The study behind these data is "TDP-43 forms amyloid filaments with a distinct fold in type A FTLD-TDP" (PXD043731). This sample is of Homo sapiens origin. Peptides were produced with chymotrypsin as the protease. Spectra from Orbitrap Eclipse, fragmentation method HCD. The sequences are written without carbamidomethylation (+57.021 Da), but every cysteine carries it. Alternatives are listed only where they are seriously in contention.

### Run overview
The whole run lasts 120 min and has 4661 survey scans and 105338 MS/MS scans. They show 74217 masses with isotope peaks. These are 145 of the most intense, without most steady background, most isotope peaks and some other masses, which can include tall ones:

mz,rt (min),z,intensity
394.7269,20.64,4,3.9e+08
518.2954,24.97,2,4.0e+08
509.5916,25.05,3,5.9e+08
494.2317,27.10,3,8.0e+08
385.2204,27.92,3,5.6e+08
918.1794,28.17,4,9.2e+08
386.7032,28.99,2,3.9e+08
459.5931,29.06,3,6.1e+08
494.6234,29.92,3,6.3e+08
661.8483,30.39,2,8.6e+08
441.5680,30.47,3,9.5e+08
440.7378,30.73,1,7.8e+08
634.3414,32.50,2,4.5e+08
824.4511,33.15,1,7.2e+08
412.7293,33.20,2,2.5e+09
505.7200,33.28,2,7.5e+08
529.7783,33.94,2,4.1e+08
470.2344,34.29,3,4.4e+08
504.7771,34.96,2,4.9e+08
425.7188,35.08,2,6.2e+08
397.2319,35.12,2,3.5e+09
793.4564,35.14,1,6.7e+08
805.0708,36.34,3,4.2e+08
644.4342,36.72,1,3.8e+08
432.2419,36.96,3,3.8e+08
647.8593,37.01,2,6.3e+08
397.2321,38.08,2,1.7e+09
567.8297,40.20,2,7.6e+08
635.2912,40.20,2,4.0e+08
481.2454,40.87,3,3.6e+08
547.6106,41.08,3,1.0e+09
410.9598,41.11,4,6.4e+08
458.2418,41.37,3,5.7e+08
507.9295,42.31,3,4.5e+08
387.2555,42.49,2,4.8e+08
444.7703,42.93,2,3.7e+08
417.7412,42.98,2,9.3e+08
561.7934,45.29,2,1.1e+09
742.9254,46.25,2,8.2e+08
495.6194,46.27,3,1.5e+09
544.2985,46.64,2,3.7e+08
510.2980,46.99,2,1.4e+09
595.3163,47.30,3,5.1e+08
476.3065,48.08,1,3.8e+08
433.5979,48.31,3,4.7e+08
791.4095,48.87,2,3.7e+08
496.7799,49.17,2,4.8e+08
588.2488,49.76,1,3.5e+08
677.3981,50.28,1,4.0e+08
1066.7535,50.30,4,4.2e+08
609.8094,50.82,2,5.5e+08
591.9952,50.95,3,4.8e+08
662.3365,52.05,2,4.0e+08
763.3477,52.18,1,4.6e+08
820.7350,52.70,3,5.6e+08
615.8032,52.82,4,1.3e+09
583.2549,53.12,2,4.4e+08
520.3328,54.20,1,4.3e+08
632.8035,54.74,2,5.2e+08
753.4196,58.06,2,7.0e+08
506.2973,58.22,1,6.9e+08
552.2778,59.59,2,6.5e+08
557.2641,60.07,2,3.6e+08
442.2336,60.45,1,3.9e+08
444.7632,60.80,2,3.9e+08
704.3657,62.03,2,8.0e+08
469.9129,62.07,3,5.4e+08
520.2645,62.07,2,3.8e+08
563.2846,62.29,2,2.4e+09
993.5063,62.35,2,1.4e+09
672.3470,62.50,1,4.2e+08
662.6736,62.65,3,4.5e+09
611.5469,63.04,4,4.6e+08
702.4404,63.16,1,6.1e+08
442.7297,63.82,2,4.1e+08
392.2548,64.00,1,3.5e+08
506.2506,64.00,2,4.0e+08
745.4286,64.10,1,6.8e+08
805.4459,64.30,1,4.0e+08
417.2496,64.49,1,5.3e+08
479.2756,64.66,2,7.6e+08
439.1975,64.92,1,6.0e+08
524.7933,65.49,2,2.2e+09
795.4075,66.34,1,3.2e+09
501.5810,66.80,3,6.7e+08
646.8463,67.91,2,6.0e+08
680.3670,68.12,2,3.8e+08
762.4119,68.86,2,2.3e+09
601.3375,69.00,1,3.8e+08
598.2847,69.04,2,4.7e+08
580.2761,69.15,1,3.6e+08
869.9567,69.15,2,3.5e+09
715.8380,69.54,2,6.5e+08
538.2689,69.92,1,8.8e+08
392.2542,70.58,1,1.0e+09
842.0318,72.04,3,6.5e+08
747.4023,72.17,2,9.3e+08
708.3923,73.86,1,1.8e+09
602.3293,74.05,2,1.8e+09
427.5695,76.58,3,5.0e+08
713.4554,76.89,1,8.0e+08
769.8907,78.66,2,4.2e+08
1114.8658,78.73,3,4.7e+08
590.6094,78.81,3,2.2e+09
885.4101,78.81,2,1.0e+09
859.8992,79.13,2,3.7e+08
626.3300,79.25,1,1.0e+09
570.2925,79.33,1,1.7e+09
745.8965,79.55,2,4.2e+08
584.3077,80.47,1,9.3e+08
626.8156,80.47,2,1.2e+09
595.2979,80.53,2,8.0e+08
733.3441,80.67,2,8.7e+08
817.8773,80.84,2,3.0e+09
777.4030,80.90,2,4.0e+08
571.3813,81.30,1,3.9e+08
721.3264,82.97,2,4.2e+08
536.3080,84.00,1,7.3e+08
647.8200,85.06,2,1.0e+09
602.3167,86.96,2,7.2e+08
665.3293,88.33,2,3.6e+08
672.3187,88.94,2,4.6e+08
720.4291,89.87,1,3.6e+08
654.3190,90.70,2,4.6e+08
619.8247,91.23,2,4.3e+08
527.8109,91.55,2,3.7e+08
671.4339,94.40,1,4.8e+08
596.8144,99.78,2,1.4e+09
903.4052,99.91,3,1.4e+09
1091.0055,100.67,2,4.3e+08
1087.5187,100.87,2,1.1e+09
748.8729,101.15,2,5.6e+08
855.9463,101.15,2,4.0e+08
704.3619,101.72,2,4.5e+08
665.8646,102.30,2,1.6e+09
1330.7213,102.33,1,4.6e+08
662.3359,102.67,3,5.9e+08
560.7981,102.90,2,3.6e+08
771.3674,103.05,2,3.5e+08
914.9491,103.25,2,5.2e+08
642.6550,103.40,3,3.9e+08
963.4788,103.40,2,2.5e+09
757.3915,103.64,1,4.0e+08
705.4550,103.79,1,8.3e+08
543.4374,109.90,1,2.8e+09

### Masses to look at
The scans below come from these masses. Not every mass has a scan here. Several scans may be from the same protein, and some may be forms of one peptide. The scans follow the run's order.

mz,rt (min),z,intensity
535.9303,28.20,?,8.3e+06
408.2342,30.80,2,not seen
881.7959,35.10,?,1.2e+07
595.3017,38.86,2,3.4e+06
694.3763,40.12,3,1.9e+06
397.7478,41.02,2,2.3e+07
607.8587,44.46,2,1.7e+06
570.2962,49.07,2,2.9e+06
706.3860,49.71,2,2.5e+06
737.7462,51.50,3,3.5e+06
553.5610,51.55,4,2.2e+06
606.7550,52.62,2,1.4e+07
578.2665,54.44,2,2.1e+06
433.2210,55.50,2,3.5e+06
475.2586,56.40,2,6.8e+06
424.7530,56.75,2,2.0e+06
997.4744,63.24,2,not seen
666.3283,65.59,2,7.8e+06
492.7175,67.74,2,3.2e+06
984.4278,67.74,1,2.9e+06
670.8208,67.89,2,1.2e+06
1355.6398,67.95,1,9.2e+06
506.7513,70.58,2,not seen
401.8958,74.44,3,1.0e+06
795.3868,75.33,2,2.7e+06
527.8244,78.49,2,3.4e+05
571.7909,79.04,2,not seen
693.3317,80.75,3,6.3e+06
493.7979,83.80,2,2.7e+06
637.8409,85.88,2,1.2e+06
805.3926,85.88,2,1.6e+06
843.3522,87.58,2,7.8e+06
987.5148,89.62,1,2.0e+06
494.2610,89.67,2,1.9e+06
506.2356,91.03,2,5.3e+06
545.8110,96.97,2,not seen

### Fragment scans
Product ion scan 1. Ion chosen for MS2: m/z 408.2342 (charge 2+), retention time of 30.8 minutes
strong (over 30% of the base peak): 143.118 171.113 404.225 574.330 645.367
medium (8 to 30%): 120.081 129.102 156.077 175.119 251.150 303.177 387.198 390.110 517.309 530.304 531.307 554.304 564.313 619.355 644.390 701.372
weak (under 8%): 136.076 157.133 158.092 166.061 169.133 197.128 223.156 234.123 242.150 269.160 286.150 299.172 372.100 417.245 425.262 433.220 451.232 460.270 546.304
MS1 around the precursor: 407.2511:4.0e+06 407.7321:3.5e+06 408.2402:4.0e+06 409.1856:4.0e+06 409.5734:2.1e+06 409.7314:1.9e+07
Putative peptide: LHTPPLH picked at isotope +1
Reliability: 60%
Matched peaks: y1 at 156.08, y2 at 269.16, y5 at 564.31, y6 at 701.37, b2 at 251.15, b5 at 546.30, a2 at 223.16

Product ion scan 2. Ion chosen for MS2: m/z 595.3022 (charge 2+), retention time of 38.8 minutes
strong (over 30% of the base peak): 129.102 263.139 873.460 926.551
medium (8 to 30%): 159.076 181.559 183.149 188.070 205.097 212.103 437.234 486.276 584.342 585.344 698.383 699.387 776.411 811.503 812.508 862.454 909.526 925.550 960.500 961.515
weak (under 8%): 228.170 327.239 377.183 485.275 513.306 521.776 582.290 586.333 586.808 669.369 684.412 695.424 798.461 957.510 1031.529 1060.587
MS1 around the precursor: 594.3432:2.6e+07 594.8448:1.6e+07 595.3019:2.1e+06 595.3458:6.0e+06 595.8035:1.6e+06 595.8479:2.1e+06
Putative peptide: ASASPSGRATVW
Reliability: 90%
From: Protein transport protein Sec31A (SEC31A, O94979)
Matched peaks: y1 at 205.10, y7 at 776.41, y8 at 873.46, y8^2 at 437.23, y9 at 960.50, y10 at 1031.53, b2 at 159.08, b3-H2O at 212.10
Further peaks fit a co-eluting peptide: KVVGEKAVNPF, 2+, precursor 594.34. Ions: b2 at 228.17, y2 at 263.14, b3 at 327.24, y3 at 377.18, b5 at 513.31, b8 at 811.50, b9 at 925.55

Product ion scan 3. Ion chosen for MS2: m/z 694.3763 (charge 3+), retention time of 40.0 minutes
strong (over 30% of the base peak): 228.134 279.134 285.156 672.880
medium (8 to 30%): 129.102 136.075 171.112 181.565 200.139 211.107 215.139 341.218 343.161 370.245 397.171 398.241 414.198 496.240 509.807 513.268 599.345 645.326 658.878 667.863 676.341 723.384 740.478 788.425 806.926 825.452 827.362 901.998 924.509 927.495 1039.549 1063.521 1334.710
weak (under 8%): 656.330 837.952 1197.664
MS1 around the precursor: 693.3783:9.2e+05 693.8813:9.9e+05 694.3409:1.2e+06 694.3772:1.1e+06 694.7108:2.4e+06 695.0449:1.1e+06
Putative peptide: VQLQHNDIDKRVEVKPY
Reliability: 90%
From: Cytoplasmic polyadenylation element-binding protein 3 (CPEB3, Q8NE35)
Matched peaks: y2 at 279.13, y8^2 at 509.81, y13^2 at 806.93, y15^2 at 927.50, b2 at 228.13, b3 at 341.22, b9 at 1063.52, b13^2 at 788.43, b14^2 at 837.95, b15^2 at 902.00, b2-NH3 at 211.11, a2 at 200.14, NDI internal at 343.16, Y immonium at 136.08

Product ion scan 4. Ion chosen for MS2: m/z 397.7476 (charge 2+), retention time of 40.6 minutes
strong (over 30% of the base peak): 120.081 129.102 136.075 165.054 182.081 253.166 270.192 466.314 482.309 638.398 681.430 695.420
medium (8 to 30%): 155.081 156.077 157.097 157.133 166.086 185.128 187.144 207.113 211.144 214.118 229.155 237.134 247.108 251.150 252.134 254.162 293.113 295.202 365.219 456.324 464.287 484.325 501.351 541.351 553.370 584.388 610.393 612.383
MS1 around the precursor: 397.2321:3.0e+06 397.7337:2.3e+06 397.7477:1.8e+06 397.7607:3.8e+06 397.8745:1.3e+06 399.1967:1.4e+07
Putative peptide: VGGVPRPL
Reliability: 99%
From: Cytoplasmic polyadenylation element-binding protein 3 (CPEB3, Q8NE35) (or a close relative)
Matched peaks: y2 at 229.16, y4 at 482.31, y6 at 638.40, y7 at 695.42, b2 at 157.10, b3 at 214.12, y2-H2O at 211.14, a2 at 129.10

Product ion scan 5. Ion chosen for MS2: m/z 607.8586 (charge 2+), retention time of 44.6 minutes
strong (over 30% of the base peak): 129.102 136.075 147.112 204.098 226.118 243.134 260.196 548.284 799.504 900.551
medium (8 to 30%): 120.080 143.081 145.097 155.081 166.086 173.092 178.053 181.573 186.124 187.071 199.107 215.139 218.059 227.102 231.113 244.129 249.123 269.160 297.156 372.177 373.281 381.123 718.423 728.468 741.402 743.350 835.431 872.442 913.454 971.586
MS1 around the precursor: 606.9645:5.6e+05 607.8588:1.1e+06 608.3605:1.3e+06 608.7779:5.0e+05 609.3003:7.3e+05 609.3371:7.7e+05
Putative peptide: AATATANQIILK
Reliability: 99%
From: Isoform 2 of Muscleblind-like protein 2 (MBNL2, Q5VZF2-2)
Matched peaks: y1 at 147.11, y2 at 260.20, y3 at 373.28, y6 at 728.47, y7 at 799.50, y8 at 900.55, y9 at 971.59, b2 at 143.08, b3 at 244.13, y1-H2O at 129.10, b3-H2O at 226.12, b4-H2O at 297.16

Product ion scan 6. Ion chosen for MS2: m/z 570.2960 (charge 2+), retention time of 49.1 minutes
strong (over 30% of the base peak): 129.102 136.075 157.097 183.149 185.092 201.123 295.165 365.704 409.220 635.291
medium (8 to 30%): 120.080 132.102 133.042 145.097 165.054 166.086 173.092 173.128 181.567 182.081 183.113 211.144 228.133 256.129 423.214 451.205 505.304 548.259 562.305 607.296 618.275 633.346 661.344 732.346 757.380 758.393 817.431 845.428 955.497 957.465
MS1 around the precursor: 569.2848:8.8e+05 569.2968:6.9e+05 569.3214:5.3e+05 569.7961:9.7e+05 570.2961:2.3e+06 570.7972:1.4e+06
Putative peptide: SPAQNHPIYL
Reliability: 99%
From: Protein transport protein Sec31A (SEC31A, O94979)
Matched peaks: y1 at 132.10, y2 at 295.17, y4 at 505.30, y8 at 955.50, b2 at 185.09, b3 at 256.13, b6 at 635.29, b7 at 732.35, b8 at 845.43, b8^2 at 423.21, a2 at 157.10, a3 at 228.13, a6 at 607.30, a8 at 817.43, PI-CO internal at 183.15, PI internal at 211.14, AQNH internal at 451.21, PAQNH internal at 548.26, Y immonium at 136.08

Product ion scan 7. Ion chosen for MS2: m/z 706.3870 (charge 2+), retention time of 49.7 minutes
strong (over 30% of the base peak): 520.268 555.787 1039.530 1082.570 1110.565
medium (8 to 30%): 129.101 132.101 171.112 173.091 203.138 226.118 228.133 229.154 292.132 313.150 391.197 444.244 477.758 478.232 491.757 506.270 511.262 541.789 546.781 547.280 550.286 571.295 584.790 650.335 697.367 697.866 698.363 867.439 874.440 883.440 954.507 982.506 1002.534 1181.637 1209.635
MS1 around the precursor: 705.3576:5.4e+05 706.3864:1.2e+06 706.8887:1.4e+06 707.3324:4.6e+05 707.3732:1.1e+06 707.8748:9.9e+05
Putative peptide: ATGNARPTGGVGAVAL
Reliability: 99%
From: Hydroxymethylglutaryl-CoA synthase, cytoplasmic (HMGCS1, Q01581)
Matched peaks: y1 at 132.10, y2 at 203.14, b2 at 173.09, b6 at 571.30, b10 at 883.44, b11 at 982.51, b11^2 at 491.76, b12 at 1039.53, b12^2 at 520.27, b13 at 1110.57, b13^2 at 555.79, b14 at 1209.64, b7-H2O at 650.34, b12-H2O^2 at 511.26, b13-H2O^2 at 546.78, a11 at 954.51, a13 at 1082.57, a14 at 1181.64, precursor-NH3^2 at 697.87, AV internal at 171.11, VGA internal at 228.13, PTGG internal at 313.15, b13-H2O^2 isotope at 547.28

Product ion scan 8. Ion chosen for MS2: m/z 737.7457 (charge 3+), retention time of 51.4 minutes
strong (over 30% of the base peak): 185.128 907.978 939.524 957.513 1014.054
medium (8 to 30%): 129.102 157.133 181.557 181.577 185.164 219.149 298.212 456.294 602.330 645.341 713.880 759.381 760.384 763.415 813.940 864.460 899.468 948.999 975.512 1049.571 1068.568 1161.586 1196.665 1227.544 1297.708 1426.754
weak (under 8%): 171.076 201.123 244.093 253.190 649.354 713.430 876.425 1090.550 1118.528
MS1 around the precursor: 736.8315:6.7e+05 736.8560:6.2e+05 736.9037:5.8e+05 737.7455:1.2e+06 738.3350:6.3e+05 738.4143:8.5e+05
Putative peptide: IAIVSTTVETKEPEKEIRPA
Reliability: 99%
From: Rab GDP dissociation inhibitor beta (GDI2, P50395)
Matched peaks: y4 at 456.29, y6 at 713.43, y8 at 939.52, y9 at 1068.57, y10 at 1196.67, y11 at 1297.71, y11^2 at 649.35, y12 at 1426.75, y12^2 at 713.88, y13^2 at 763.42, y15^2 at 864.46, y16^2 at 907.98, y17^2 at 957.51, y18^2 at 1014.05, y19^2 at 1049.57, b2 at 185.13, b3 at 298.21, y16-NH3^2 at 899.47, y17-NH3^2 at 949.00, a2 at 157.13, TV internal at 201.12

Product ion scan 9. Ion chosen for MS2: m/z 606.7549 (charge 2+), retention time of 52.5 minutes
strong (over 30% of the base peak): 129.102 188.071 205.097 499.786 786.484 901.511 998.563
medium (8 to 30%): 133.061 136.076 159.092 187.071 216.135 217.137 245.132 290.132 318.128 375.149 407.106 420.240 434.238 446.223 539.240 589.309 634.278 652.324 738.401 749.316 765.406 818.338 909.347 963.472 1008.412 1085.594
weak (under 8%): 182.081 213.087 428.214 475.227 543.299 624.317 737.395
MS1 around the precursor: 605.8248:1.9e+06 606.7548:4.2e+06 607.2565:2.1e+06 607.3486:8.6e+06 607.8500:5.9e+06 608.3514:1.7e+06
Putative peptide: ADSTKMDCVW
Reliability: 99%
From: Isoform RTN1-C of Reticulon-1 (RTN1, Q16799-3)
Matched peaks: y1 at 205.10, b2 at 187.07, b4 at 375.15, b6 at 634.28, b7 at 749.32, b8 at 909.35, b9 at 1008.41, W immonium at 159.09

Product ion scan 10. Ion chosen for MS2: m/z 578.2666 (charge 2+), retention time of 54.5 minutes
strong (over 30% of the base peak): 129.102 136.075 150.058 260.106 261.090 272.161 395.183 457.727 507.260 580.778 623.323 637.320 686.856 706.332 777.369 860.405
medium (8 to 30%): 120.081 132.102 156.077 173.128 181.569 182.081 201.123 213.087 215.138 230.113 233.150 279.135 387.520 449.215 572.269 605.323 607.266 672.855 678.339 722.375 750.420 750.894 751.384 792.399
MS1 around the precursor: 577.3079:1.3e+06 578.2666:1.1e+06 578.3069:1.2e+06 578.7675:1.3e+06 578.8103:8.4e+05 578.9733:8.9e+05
Putative peptide: AWHPDVATQM
Reliability: 99%
From: Protein transport protein Sec31A (SEC31A, O94979)
Matched peaks: y1 at 150.06, b3 at 395.18, b5 at 607.27, b6 at 706.33, b7 at 777.37, y2-H2O at 260.11, y2-NH3 at 261.09, b8-H2O at 860.41, a6 at 678.34, VAT internal at 272.16, HPDV internal at 449.22

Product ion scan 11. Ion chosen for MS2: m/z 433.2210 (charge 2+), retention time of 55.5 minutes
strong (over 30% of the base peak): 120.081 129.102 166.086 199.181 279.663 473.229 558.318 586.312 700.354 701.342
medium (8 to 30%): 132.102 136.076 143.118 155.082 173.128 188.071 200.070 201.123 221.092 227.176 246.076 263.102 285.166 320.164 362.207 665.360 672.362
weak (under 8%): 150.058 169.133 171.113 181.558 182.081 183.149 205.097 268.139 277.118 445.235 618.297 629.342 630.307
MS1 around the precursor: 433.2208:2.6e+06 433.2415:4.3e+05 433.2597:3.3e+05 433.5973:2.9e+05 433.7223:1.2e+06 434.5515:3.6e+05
Putative peptide: AGRMGINF
Reliability: 80%
From: Cytoplasmic polyadenylation element-binding protein 3 (CPEB3, Q8NE35), if the peptide is right
Matched peaks: y1 at 166.09, b3 at 285.17, b5 at 473.23, b6 at 586.31, b7 at 700.35, y2-NH3 at 263.10, b3-NH3 at 268.14, a5 at 445.24, a6 at 558.32, a7 at 672.36, F immonium at 120.08

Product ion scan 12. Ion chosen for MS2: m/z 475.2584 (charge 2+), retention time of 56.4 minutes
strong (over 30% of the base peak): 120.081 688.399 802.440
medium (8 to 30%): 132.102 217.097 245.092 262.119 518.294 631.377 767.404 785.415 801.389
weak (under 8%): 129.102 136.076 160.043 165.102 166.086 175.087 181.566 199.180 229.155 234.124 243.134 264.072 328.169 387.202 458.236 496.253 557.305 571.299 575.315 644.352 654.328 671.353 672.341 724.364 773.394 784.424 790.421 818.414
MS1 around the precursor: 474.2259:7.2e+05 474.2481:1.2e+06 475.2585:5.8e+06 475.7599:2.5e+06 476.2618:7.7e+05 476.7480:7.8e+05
Putative peptide: FNGLRTEL
Reliability: 99%
From: Dehydrogenase/reductase SDR family member 7 (DHRS7, Q9Y394)
Matched peaks: y1 at 132.10, y4 at 518.29, y5 at 631.38, y6 at 688.40, y7 at 802.44, b2 at 262.12, b7 at 818.41, y2-H2O at 243.13, y7-H2O at 784.42, y7-NH3 at 785.42, b2-NH3 at 245.09, b5-NH3 at 571.30, b6-NH3 at 672.34, b7-NH3 at 801.39, a2 at 234.12, a7 at 790.42, RTE internal at 387.20, F immonium at 120.08

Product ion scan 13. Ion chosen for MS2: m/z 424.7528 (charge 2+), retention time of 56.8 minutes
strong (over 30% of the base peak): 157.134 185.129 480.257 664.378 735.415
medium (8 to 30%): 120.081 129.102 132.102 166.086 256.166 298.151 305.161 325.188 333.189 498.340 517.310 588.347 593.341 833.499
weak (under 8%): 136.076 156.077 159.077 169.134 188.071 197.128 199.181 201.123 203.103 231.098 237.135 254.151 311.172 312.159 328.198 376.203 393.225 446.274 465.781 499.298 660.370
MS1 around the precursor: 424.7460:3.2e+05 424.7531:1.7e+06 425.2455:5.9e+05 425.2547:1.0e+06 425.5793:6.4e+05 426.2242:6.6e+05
Putative peptide: IAAISARF
Reliability: 99%
From: Cytoplasmic polyadenylation element-binding protein 3 (CPEB3, Q8NE35) (or a close relative)
Matched peaks: y1 at 166.09, y3 at 393.23, y4 at 480.26, y5 at 593.34, y6 at 664.38, y7 at 735.42, b2 at 185.13, b3 at 256.17, y2-NH3 at 305.16, a2 at 157.13, SA internal at 159.08, IS internal at 201.12, F immonium at 120.08

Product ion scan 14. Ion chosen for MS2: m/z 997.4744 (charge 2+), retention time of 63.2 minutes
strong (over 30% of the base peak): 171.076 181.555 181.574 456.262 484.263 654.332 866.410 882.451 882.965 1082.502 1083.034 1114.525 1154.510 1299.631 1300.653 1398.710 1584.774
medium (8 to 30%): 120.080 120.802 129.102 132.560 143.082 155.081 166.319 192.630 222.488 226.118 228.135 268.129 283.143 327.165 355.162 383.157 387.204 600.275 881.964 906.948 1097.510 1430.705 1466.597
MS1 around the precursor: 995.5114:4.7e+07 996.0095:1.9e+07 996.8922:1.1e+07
Putative peptide: none found

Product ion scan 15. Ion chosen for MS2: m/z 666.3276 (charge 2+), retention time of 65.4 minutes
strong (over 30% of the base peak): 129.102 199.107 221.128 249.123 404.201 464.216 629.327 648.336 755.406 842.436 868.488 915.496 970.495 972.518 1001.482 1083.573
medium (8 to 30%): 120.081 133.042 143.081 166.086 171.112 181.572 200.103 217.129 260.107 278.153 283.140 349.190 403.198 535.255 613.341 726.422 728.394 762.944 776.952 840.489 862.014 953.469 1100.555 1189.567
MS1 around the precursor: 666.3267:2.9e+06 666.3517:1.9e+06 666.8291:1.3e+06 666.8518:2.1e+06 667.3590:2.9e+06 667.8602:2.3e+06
Putative peptide: AAGCGPGLLADAKM
Reliability: 99%
From: Phagosome assembly factor 1 (PHAF1, Q9BSU1)
Matched peaks: y2 at 278.15, y3 at 349.19, y4 at 464.22, y5 at 535.26, y6 at 648.34, y9 at 915.50, y10 at 972.52, y12 at 1189.57, b2 at 143.08, b3 at 200.10, C(cam) immonium at 133.04

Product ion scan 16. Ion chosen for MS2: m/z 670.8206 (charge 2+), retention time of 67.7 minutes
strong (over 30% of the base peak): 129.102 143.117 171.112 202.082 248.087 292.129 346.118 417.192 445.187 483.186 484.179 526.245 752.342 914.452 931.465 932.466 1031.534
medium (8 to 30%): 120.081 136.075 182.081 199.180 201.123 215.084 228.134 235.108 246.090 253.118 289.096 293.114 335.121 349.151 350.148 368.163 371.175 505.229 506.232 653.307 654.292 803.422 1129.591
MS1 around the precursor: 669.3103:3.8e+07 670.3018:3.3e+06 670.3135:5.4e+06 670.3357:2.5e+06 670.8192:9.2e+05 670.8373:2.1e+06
Putative peptide: MTVSGLPEPCIH
Reliability: 60%
From: Guanylate cyclase soluble subunit beta-1 (GUCY1B1, Q02153), if the peptide is right
Matched peaks: y4 at 526.25, y6 at 752.34, b2-H2O at 215.08

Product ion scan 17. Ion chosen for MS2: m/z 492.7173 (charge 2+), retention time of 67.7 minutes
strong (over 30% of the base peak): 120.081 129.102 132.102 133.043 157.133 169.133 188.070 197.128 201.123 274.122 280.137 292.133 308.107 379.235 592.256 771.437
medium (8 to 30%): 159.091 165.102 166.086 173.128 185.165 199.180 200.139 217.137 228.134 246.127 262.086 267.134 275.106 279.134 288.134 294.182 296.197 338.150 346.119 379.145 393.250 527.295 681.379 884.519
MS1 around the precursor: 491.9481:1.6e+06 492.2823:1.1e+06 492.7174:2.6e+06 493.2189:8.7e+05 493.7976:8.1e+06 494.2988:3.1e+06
Putative peptide: FCANVTCL
Reliability: 90%
From: Cytoplasmic polyadenylation element-binding protein 3 (CPEB3, Q8NE35) (or a close relative)
Matched peaks: y1 at 132.10, y2 at 292.13, b2 at 308.11, b3 at 379.15, b5 at 592.26, y2-H2O at 274.12, CAN internal at 346.12, F immonium at 120.08, C(cam) immonium at 133.04

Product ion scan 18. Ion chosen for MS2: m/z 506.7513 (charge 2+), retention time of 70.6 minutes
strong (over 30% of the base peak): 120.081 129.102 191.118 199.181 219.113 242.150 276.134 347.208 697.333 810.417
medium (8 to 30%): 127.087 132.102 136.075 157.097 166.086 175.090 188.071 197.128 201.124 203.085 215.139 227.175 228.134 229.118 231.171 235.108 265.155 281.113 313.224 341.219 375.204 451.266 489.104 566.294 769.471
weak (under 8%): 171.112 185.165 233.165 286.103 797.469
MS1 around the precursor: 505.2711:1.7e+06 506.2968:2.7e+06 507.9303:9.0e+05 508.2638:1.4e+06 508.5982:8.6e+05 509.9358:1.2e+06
Putative peptide: AMIMDRLY
Reliability: 99%
From: Cytoplasmic polyadenylation element-binding protein 3 (CPEB3, Q8NE35) (or a close relative)
Matched peaks: y3 at 451.27, y4 at 566.29, y5 at 697.33, y6 at 810.42, b2 at 203.09, a2 at 175.09, Y immonium at 136.08

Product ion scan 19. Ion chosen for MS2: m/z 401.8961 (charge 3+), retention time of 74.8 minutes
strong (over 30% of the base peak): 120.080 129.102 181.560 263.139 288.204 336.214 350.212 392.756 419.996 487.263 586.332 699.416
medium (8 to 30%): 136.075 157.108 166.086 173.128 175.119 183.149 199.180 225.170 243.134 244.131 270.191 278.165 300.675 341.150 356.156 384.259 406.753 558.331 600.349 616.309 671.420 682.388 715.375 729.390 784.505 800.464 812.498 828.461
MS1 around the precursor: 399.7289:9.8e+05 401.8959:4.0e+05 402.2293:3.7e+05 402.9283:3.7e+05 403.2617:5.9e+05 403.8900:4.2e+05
Putative peptide: KRSDVLLEPF
Reliability: 99%
From: Alpha-methylacyl-CoA racemase (AMACR, Q9UHK6)
Matched peaks: y1 at 166.09, y2 at 263.14, b4 at 487.26, b5 at 586.33, b6 at 699.42, b6^2 at 350.21, b7 at 812.50, b7^2 at 406.75, b6-NH3 at 682.39, a6 at 671.42, a7 at 784.51, LE internal at 243.13, F immonium at 120.08

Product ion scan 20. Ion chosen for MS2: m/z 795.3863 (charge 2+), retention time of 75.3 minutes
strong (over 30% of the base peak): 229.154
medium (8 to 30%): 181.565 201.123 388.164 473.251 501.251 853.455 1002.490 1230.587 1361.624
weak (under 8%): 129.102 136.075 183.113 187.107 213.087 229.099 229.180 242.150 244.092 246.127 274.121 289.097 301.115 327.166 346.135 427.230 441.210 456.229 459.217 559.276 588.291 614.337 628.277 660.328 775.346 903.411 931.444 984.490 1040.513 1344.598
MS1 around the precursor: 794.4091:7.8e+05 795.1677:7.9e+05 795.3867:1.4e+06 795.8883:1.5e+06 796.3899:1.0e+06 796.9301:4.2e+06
Putative peptide: SGNSLQDTKAPMMPL
Reliability: 90%
From: Phagosome assembly factor 1 (PHAF1, Q9BSU1)
Matched peaks: y2 at 229.15, y5 at 588.29, b4 at 346.14, b5 at 459.22, b9 at 931.44, b10 at 1002.49, b12 at 1230.59, b13 at 1361.62, b5-H2O at 441.21, b10-H2O at 984.49, b13-NH3 at 1344.60, SL-H2O internal at 183.11, SL internal at 201.12, PM internal at 229.10, LQ internal at 242.15, QD internal at 244.09

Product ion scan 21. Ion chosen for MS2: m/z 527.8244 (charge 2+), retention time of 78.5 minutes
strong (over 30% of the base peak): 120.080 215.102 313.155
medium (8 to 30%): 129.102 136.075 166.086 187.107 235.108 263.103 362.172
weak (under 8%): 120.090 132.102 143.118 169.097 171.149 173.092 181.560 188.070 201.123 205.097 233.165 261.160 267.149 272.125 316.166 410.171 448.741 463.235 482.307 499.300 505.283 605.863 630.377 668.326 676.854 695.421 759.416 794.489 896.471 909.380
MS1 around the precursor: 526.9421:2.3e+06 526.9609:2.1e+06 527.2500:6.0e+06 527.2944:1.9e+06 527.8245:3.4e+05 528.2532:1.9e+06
Putative peptide: IFVGGVPRPL
Reliability: 35%
From: Cytoplasmic polyadenylation element-binding protein 3 (CPEB3, Q8NE35) (or a close relative), if the peptide is right
Matched peaks: y1 at 132.10, y4 at 482.31, y7 at 695.42, y8 at 794.49, b2 at 261.16, a2 at 233.17, F immonium at 120.08

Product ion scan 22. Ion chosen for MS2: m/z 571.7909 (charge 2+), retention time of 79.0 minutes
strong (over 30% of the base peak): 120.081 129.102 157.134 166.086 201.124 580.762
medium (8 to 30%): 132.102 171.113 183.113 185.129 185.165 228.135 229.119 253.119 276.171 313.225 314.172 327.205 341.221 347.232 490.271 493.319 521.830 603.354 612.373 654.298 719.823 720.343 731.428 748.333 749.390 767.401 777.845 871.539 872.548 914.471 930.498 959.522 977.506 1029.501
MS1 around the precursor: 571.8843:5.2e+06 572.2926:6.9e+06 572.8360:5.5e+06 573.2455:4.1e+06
Putative peptide: LDFKVTEGSF
Reliability: 99%
From: Rab GDP dissociation inhibitor beta (GDI2, P50395)
Matched peaks: y1 at 166.09, y2 at 253.12, y7 at 767.40, y8 at 914.47, y9 at 1029.50, b2 at 229.12, b5 at 603.35, b9 at 977.51, y7-H2O at 749.39, a2 at 201.12, FK internal at 276.17, DFKV internal at 490.27, F immonium at 120.08

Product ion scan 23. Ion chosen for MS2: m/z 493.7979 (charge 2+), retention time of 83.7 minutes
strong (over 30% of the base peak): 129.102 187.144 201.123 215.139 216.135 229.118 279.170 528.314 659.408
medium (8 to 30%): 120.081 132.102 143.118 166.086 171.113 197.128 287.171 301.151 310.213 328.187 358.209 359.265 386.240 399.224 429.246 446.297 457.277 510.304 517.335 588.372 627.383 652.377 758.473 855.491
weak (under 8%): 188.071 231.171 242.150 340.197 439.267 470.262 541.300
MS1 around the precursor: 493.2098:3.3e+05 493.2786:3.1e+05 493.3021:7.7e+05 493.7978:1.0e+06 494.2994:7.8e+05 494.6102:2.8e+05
Putative peptide: DLVAAASKVL
Reliability: 99%
From: Guanylate cyclase soluble subunit beta-1 (GUCY1B1, Q02153)
Matched peaks: y1 at 132.10, y2 at 231.17, y3 at 359.27, y4 at 446.30, y5 at 517.34, y6 at 588.37, y7 at 659.41, y8 at 758.47, b2 at 229.12, b3 at 328.19, b4 at 399.22, b5 at 470.26, b6 at 541.30, b9 at 855.49, a2 at 201.12, VA-CO internal at 143.12, VA internal at 171.11, SK internal at 216.14, VAA internal at 242.15, ASK internal at 287.17, AAAS internal at 301.15, AASK internal at 358.21, ASKV internal at 386.24

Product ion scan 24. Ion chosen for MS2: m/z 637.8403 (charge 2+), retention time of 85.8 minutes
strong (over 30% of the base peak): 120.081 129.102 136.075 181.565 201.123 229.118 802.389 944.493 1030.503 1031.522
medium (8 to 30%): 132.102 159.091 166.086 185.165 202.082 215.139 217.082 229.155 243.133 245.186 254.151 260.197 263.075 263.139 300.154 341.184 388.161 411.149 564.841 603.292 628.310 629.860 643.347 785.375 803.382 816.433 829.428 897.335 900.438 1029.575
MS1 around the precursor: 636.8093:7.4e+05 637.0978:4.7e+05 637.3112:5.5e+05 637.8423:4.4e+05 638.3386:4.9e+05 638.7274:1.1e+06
Putative peptide: SNWKSQAIDLL
Reliability: 95%
From: Isoform RTN1-C of Reticulon-1 (RTN1, Q16799-3)
Matched peaks: y1 at 132.10, y2 at 245.19, b2 at 202.08, b3 at 388.16, b5 at 603.29, b7 at 802.39, b9 at 1030.50, AID internal at 300.15, W immonium at 159.09

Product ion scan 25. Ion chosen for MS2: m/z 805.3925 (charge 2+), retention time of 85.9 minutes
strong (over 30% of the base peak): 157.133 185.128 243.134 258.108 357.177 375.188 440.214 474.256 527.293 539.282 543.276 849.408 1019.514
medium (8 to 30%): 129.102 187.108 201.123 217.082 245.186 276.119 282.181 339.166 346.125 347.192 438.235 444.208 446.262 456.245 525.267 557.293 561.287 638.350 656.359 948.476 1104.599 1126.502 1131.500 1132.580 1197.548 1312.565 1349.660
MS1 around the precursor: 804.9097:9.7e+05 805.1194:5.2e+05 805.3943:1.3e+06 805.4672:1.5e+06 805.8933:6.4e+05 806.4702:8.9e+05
Putative peptide: ALIDACLEEDGKLY
Reliability: 60%
Alternatives: ALIDACIEEDGKLY (confidence 25%)
From: Cytoplasmic polyadenylation element-binding protein 3 (CPEB3, Q8NE35) (or a close relative)
Matched peaks for the leading candidate: y9 at 1126.50, y10 at 1197.55, y11 at 1312.57, b2 at 185.13, y8-H2O at 948.48, a2 at 157.13

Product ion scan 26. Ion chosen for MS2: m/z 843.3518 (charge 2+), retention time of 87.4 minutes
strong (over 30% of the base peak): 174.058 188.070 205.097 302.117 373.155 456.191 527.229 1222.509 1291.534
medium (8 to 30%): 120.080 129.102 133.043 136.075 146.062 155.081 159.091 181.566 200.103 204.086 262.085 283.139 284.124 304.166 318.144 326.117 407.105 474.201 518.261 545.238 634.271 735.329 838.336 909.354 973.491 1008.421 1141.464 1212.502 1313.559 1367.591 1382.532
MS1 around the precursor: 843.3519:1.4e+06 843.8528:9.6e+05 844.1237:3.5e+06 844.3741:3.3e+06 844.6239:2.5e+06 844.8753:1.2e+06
Compared with scan 9, the neutral mass is about 473.19 Da heavier. Shared peaks include that scan's y1. Moved by the same mass: scan 9's b7 to 1222.51 (b11 here), b8 to 1382.53 (b12 here).
Putative peptide: [Acetyl]-MQATADSTKMDCVW
Reliability: 99%
From: Isoform RTN1-C of Reticulon-1 (RTN1, Q16799-3)
Matched peaks: y1 at 205.10, y2 at 304.17, y9 at 1141.46, y10 at 1212.50, y11 at 1313.56, b1 at 174.06, b2 at 302.12, b3 at 373.16, b4 at 474.20, b5 at 545.24, b11 at 1222.51, b12 at 1382.53, y8-H2O at 1008.42, b4-H2O at 456.19, b5-H2O at 527.23, a1 at 146.06, QA internal at 200.10, MDC internal at 407.11, C(cam) immonium at 133.04, W immonium at 159.09

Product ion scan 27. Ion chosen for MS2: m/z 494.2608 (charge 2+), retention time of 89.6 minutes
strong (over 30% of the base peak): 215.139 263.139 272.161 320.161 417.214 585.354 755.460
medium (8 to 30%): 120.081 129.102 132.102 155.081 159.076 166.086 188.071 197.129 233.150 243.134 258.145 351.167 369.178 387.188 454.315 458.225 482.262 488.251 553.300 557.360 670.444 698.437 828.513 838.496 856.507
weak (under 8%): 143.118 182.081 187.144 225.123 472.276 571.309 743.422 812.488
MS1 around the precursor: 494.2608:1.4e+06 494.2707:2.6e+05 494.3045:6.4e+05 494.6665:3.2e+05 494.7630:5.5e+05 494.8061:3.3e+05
Putative peptide: ELSGLAPGPF
Reliability: 99%
From: Alpha-methylacyl-CoA racemase (AMACR, Q9UHK6)
Matched peaks: y1 at 166.09, y2 at 263.14, y3 at 320.16, y4 at 417.21, y5 at 488.25, b2 at 243.13, b4 at 387.19, b6 at 571.31, b2-H2O at 225.12, b4-H2O at 369.18, b5-H2O at 482.26, b6-H2O at 553.30, a2 at 215.14, PG internal at 155.08, LSG internal at 258.15, F immonium at 120.08

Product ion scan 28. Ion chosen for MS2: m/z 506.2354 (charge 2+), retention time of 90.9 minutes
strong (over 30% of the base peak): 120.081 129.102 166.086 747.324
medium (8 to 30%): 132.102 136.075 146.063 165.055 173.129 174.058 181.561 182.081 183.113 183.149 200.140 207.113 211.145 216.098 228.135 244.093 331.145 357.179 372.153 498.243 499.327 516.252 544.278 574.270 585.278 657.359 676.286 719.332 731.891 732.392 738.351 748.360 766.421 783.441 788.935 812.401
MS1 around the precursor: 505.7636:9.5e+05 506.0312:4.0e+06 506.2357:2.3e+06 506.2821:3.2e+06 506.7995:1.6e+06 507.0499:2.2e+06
Putative peptide: [Acetyl]-MDKVCAVF
Reliability: 99%
From: 3-oxoacyl-[acyl-carrier-protein] reductase (CBR4, Q8N4T8)
Matched peaks: y1 at 166.09, b1 at 174.06, b4 at 516.25, b5 at 676.29, b6 at 747.32, b4-H2O at 498.24, a1 at 146.06, a6 at 719.33, VCA internal at 331.15, F immonium at 120.08

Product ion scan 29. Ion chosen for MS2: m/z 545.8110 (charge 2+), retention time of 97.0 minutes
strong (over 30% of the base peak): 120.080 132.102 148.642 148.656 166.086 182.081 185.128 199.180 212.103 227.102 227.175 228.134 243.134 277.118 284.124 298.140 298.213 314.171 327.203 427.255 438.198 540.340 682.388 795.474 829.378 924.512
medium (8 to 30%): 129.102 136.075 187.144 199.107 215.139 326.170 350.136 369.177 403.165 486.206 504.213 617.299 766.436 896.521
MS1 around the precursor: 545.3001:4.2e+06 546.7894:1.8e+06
Putative peptide: EIALIIFNSA
Reliability: 85%
Matched peaks: y4 at 438.20, b2 at 243.13, b3 at 314.17, b4 at 427.26, b5 at 540.34, b8-H2O at 896.52, a2 at 215.14, IAL internal at 298.21, F immonium at 120.08

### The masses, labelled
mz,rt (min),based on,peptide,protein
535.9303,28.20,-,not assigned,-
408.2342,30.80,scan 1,LHTPPLH picked at isotope +1 (uncertain),-
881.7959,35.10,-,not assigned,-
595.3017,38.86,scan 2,ASASPSGRATVW,SEC31A
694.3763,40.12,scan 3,VQLQHNDIDKRVEVKPY,CPEB3
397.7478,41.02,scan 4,VGGVPRPL,CPEB3 (or a close relative)
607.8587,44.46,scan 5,AATATANQIILK,MBNL2
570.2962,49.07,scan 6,SPAQNHPIYL,SEC31A
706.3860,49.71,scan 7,ATGNARPTGGVGAVAL,HMGCS1
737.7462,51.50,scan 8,IAIVSTTVETKEPEKEIRPA,GDI2
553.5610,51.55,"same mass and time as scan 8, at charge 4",IAIVSTTVETKEPEKEIRPA,GDI2
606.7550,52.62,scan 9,ADSTKMDCVW,RTN1
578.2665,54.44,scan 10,AWHPDVATQM,SEC31A
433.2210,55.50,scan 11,AGRMGINF (uncertain),"CPEB3, if the peptide is right"
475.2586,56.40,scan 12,FNGLRTEL,DHRS7
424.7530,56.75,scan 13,IAAISARF,CPEB3 (or a close relative)
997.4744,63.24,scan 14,not assigned,-
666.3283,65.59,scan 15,AAGCGPGLLADAKM,PHAF1
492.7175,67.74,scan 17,FCANVTCL,CPEB3 (or a close relative)
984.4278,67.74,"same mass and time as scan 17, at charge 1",FCANVTCL,CPEB3 (or a close relative)
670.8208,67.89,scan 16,MTVSGLPEPCIH (uncertain),"GUCY1B1, if the peptide is right"
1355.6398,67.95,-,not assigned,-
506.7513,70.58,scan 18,AMIMDRLY,CPEB3 (or a close relative)
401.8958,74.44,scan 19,KRSDVLLEPF,AMACR
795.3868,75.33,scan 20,SGNSLQDTKAPMMPL,PHAF1
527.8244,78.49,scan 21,IFVGGVPRPL (only a guess),"CPEB3 (or a close relative), if the peptide is right"
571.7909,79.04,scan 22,LDFKVTEGSF,GDI2
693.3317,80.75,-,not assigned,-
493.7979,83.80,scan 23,DLVAAASKVL,GUCY1B1
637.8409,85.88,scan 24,SNWKSQAIDLL,RTN1
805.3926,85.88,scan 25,ALIDACLEEDGKLY (I or L uncertain),CPEB3 (or a close relative)
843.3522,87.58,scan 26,[Acetyl]-MQATADSTKMDCVW,RTN1
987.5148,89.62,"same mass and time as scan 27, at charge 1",ELSGLAPGPF,AMACR
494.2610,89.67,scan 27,ELSGLAPGPF,AMACR
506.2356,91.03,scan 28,[Acetyl]-MDKVCAVF,CBR4
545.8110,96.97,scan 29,EIALIIFNSA,-

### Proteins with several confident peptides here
- Scans 2, 6 and 10: 3 peptides of Protein transport protein Sec31A (SEC31A, O94979). These scans cover residues 15-24, 185-196 and 220-229 of its 1220 residues.
- Scans 3, 4, 13, 17, 18 and 25: 6 peptides of Cytoplasmic polyadenylation element-binding protein 3 (CPEB3, Q8NE35). These scans cover residues 499-512, 553-560, 566-573, 605-629 and 652-659 of its 698 residues. 5 of the peptides could also come from a close relative. Scans 11 and 21 may belong here too.
- Scans 8 and 22: 2 peptides of Rab GDP dissociation inhibitor beta (GDI2, P50395). These scans cover residues 100-109 and 350-369 of its 445 residues.
- Scans 9, 24 and 26: 3 peptides of Isoform RTN1-C of Reticulon-1 (RTN1, Q16799-3). These scans cover residues 1-25 of its 208 residues.
- Scans 15 and 20: 2 peptides of Phagosome assembly factor 1 (PHAF1, Q9BSU1). These scans cover residues 175-189 and 219-232 of its 422 residues.
- Scans 19 and 27: 2 peptides of Alpha-methylacyl-CoA racemase (AMACR, Q9UHK6). These scans cover residues 10-19 and 71-80 of its 382 residues.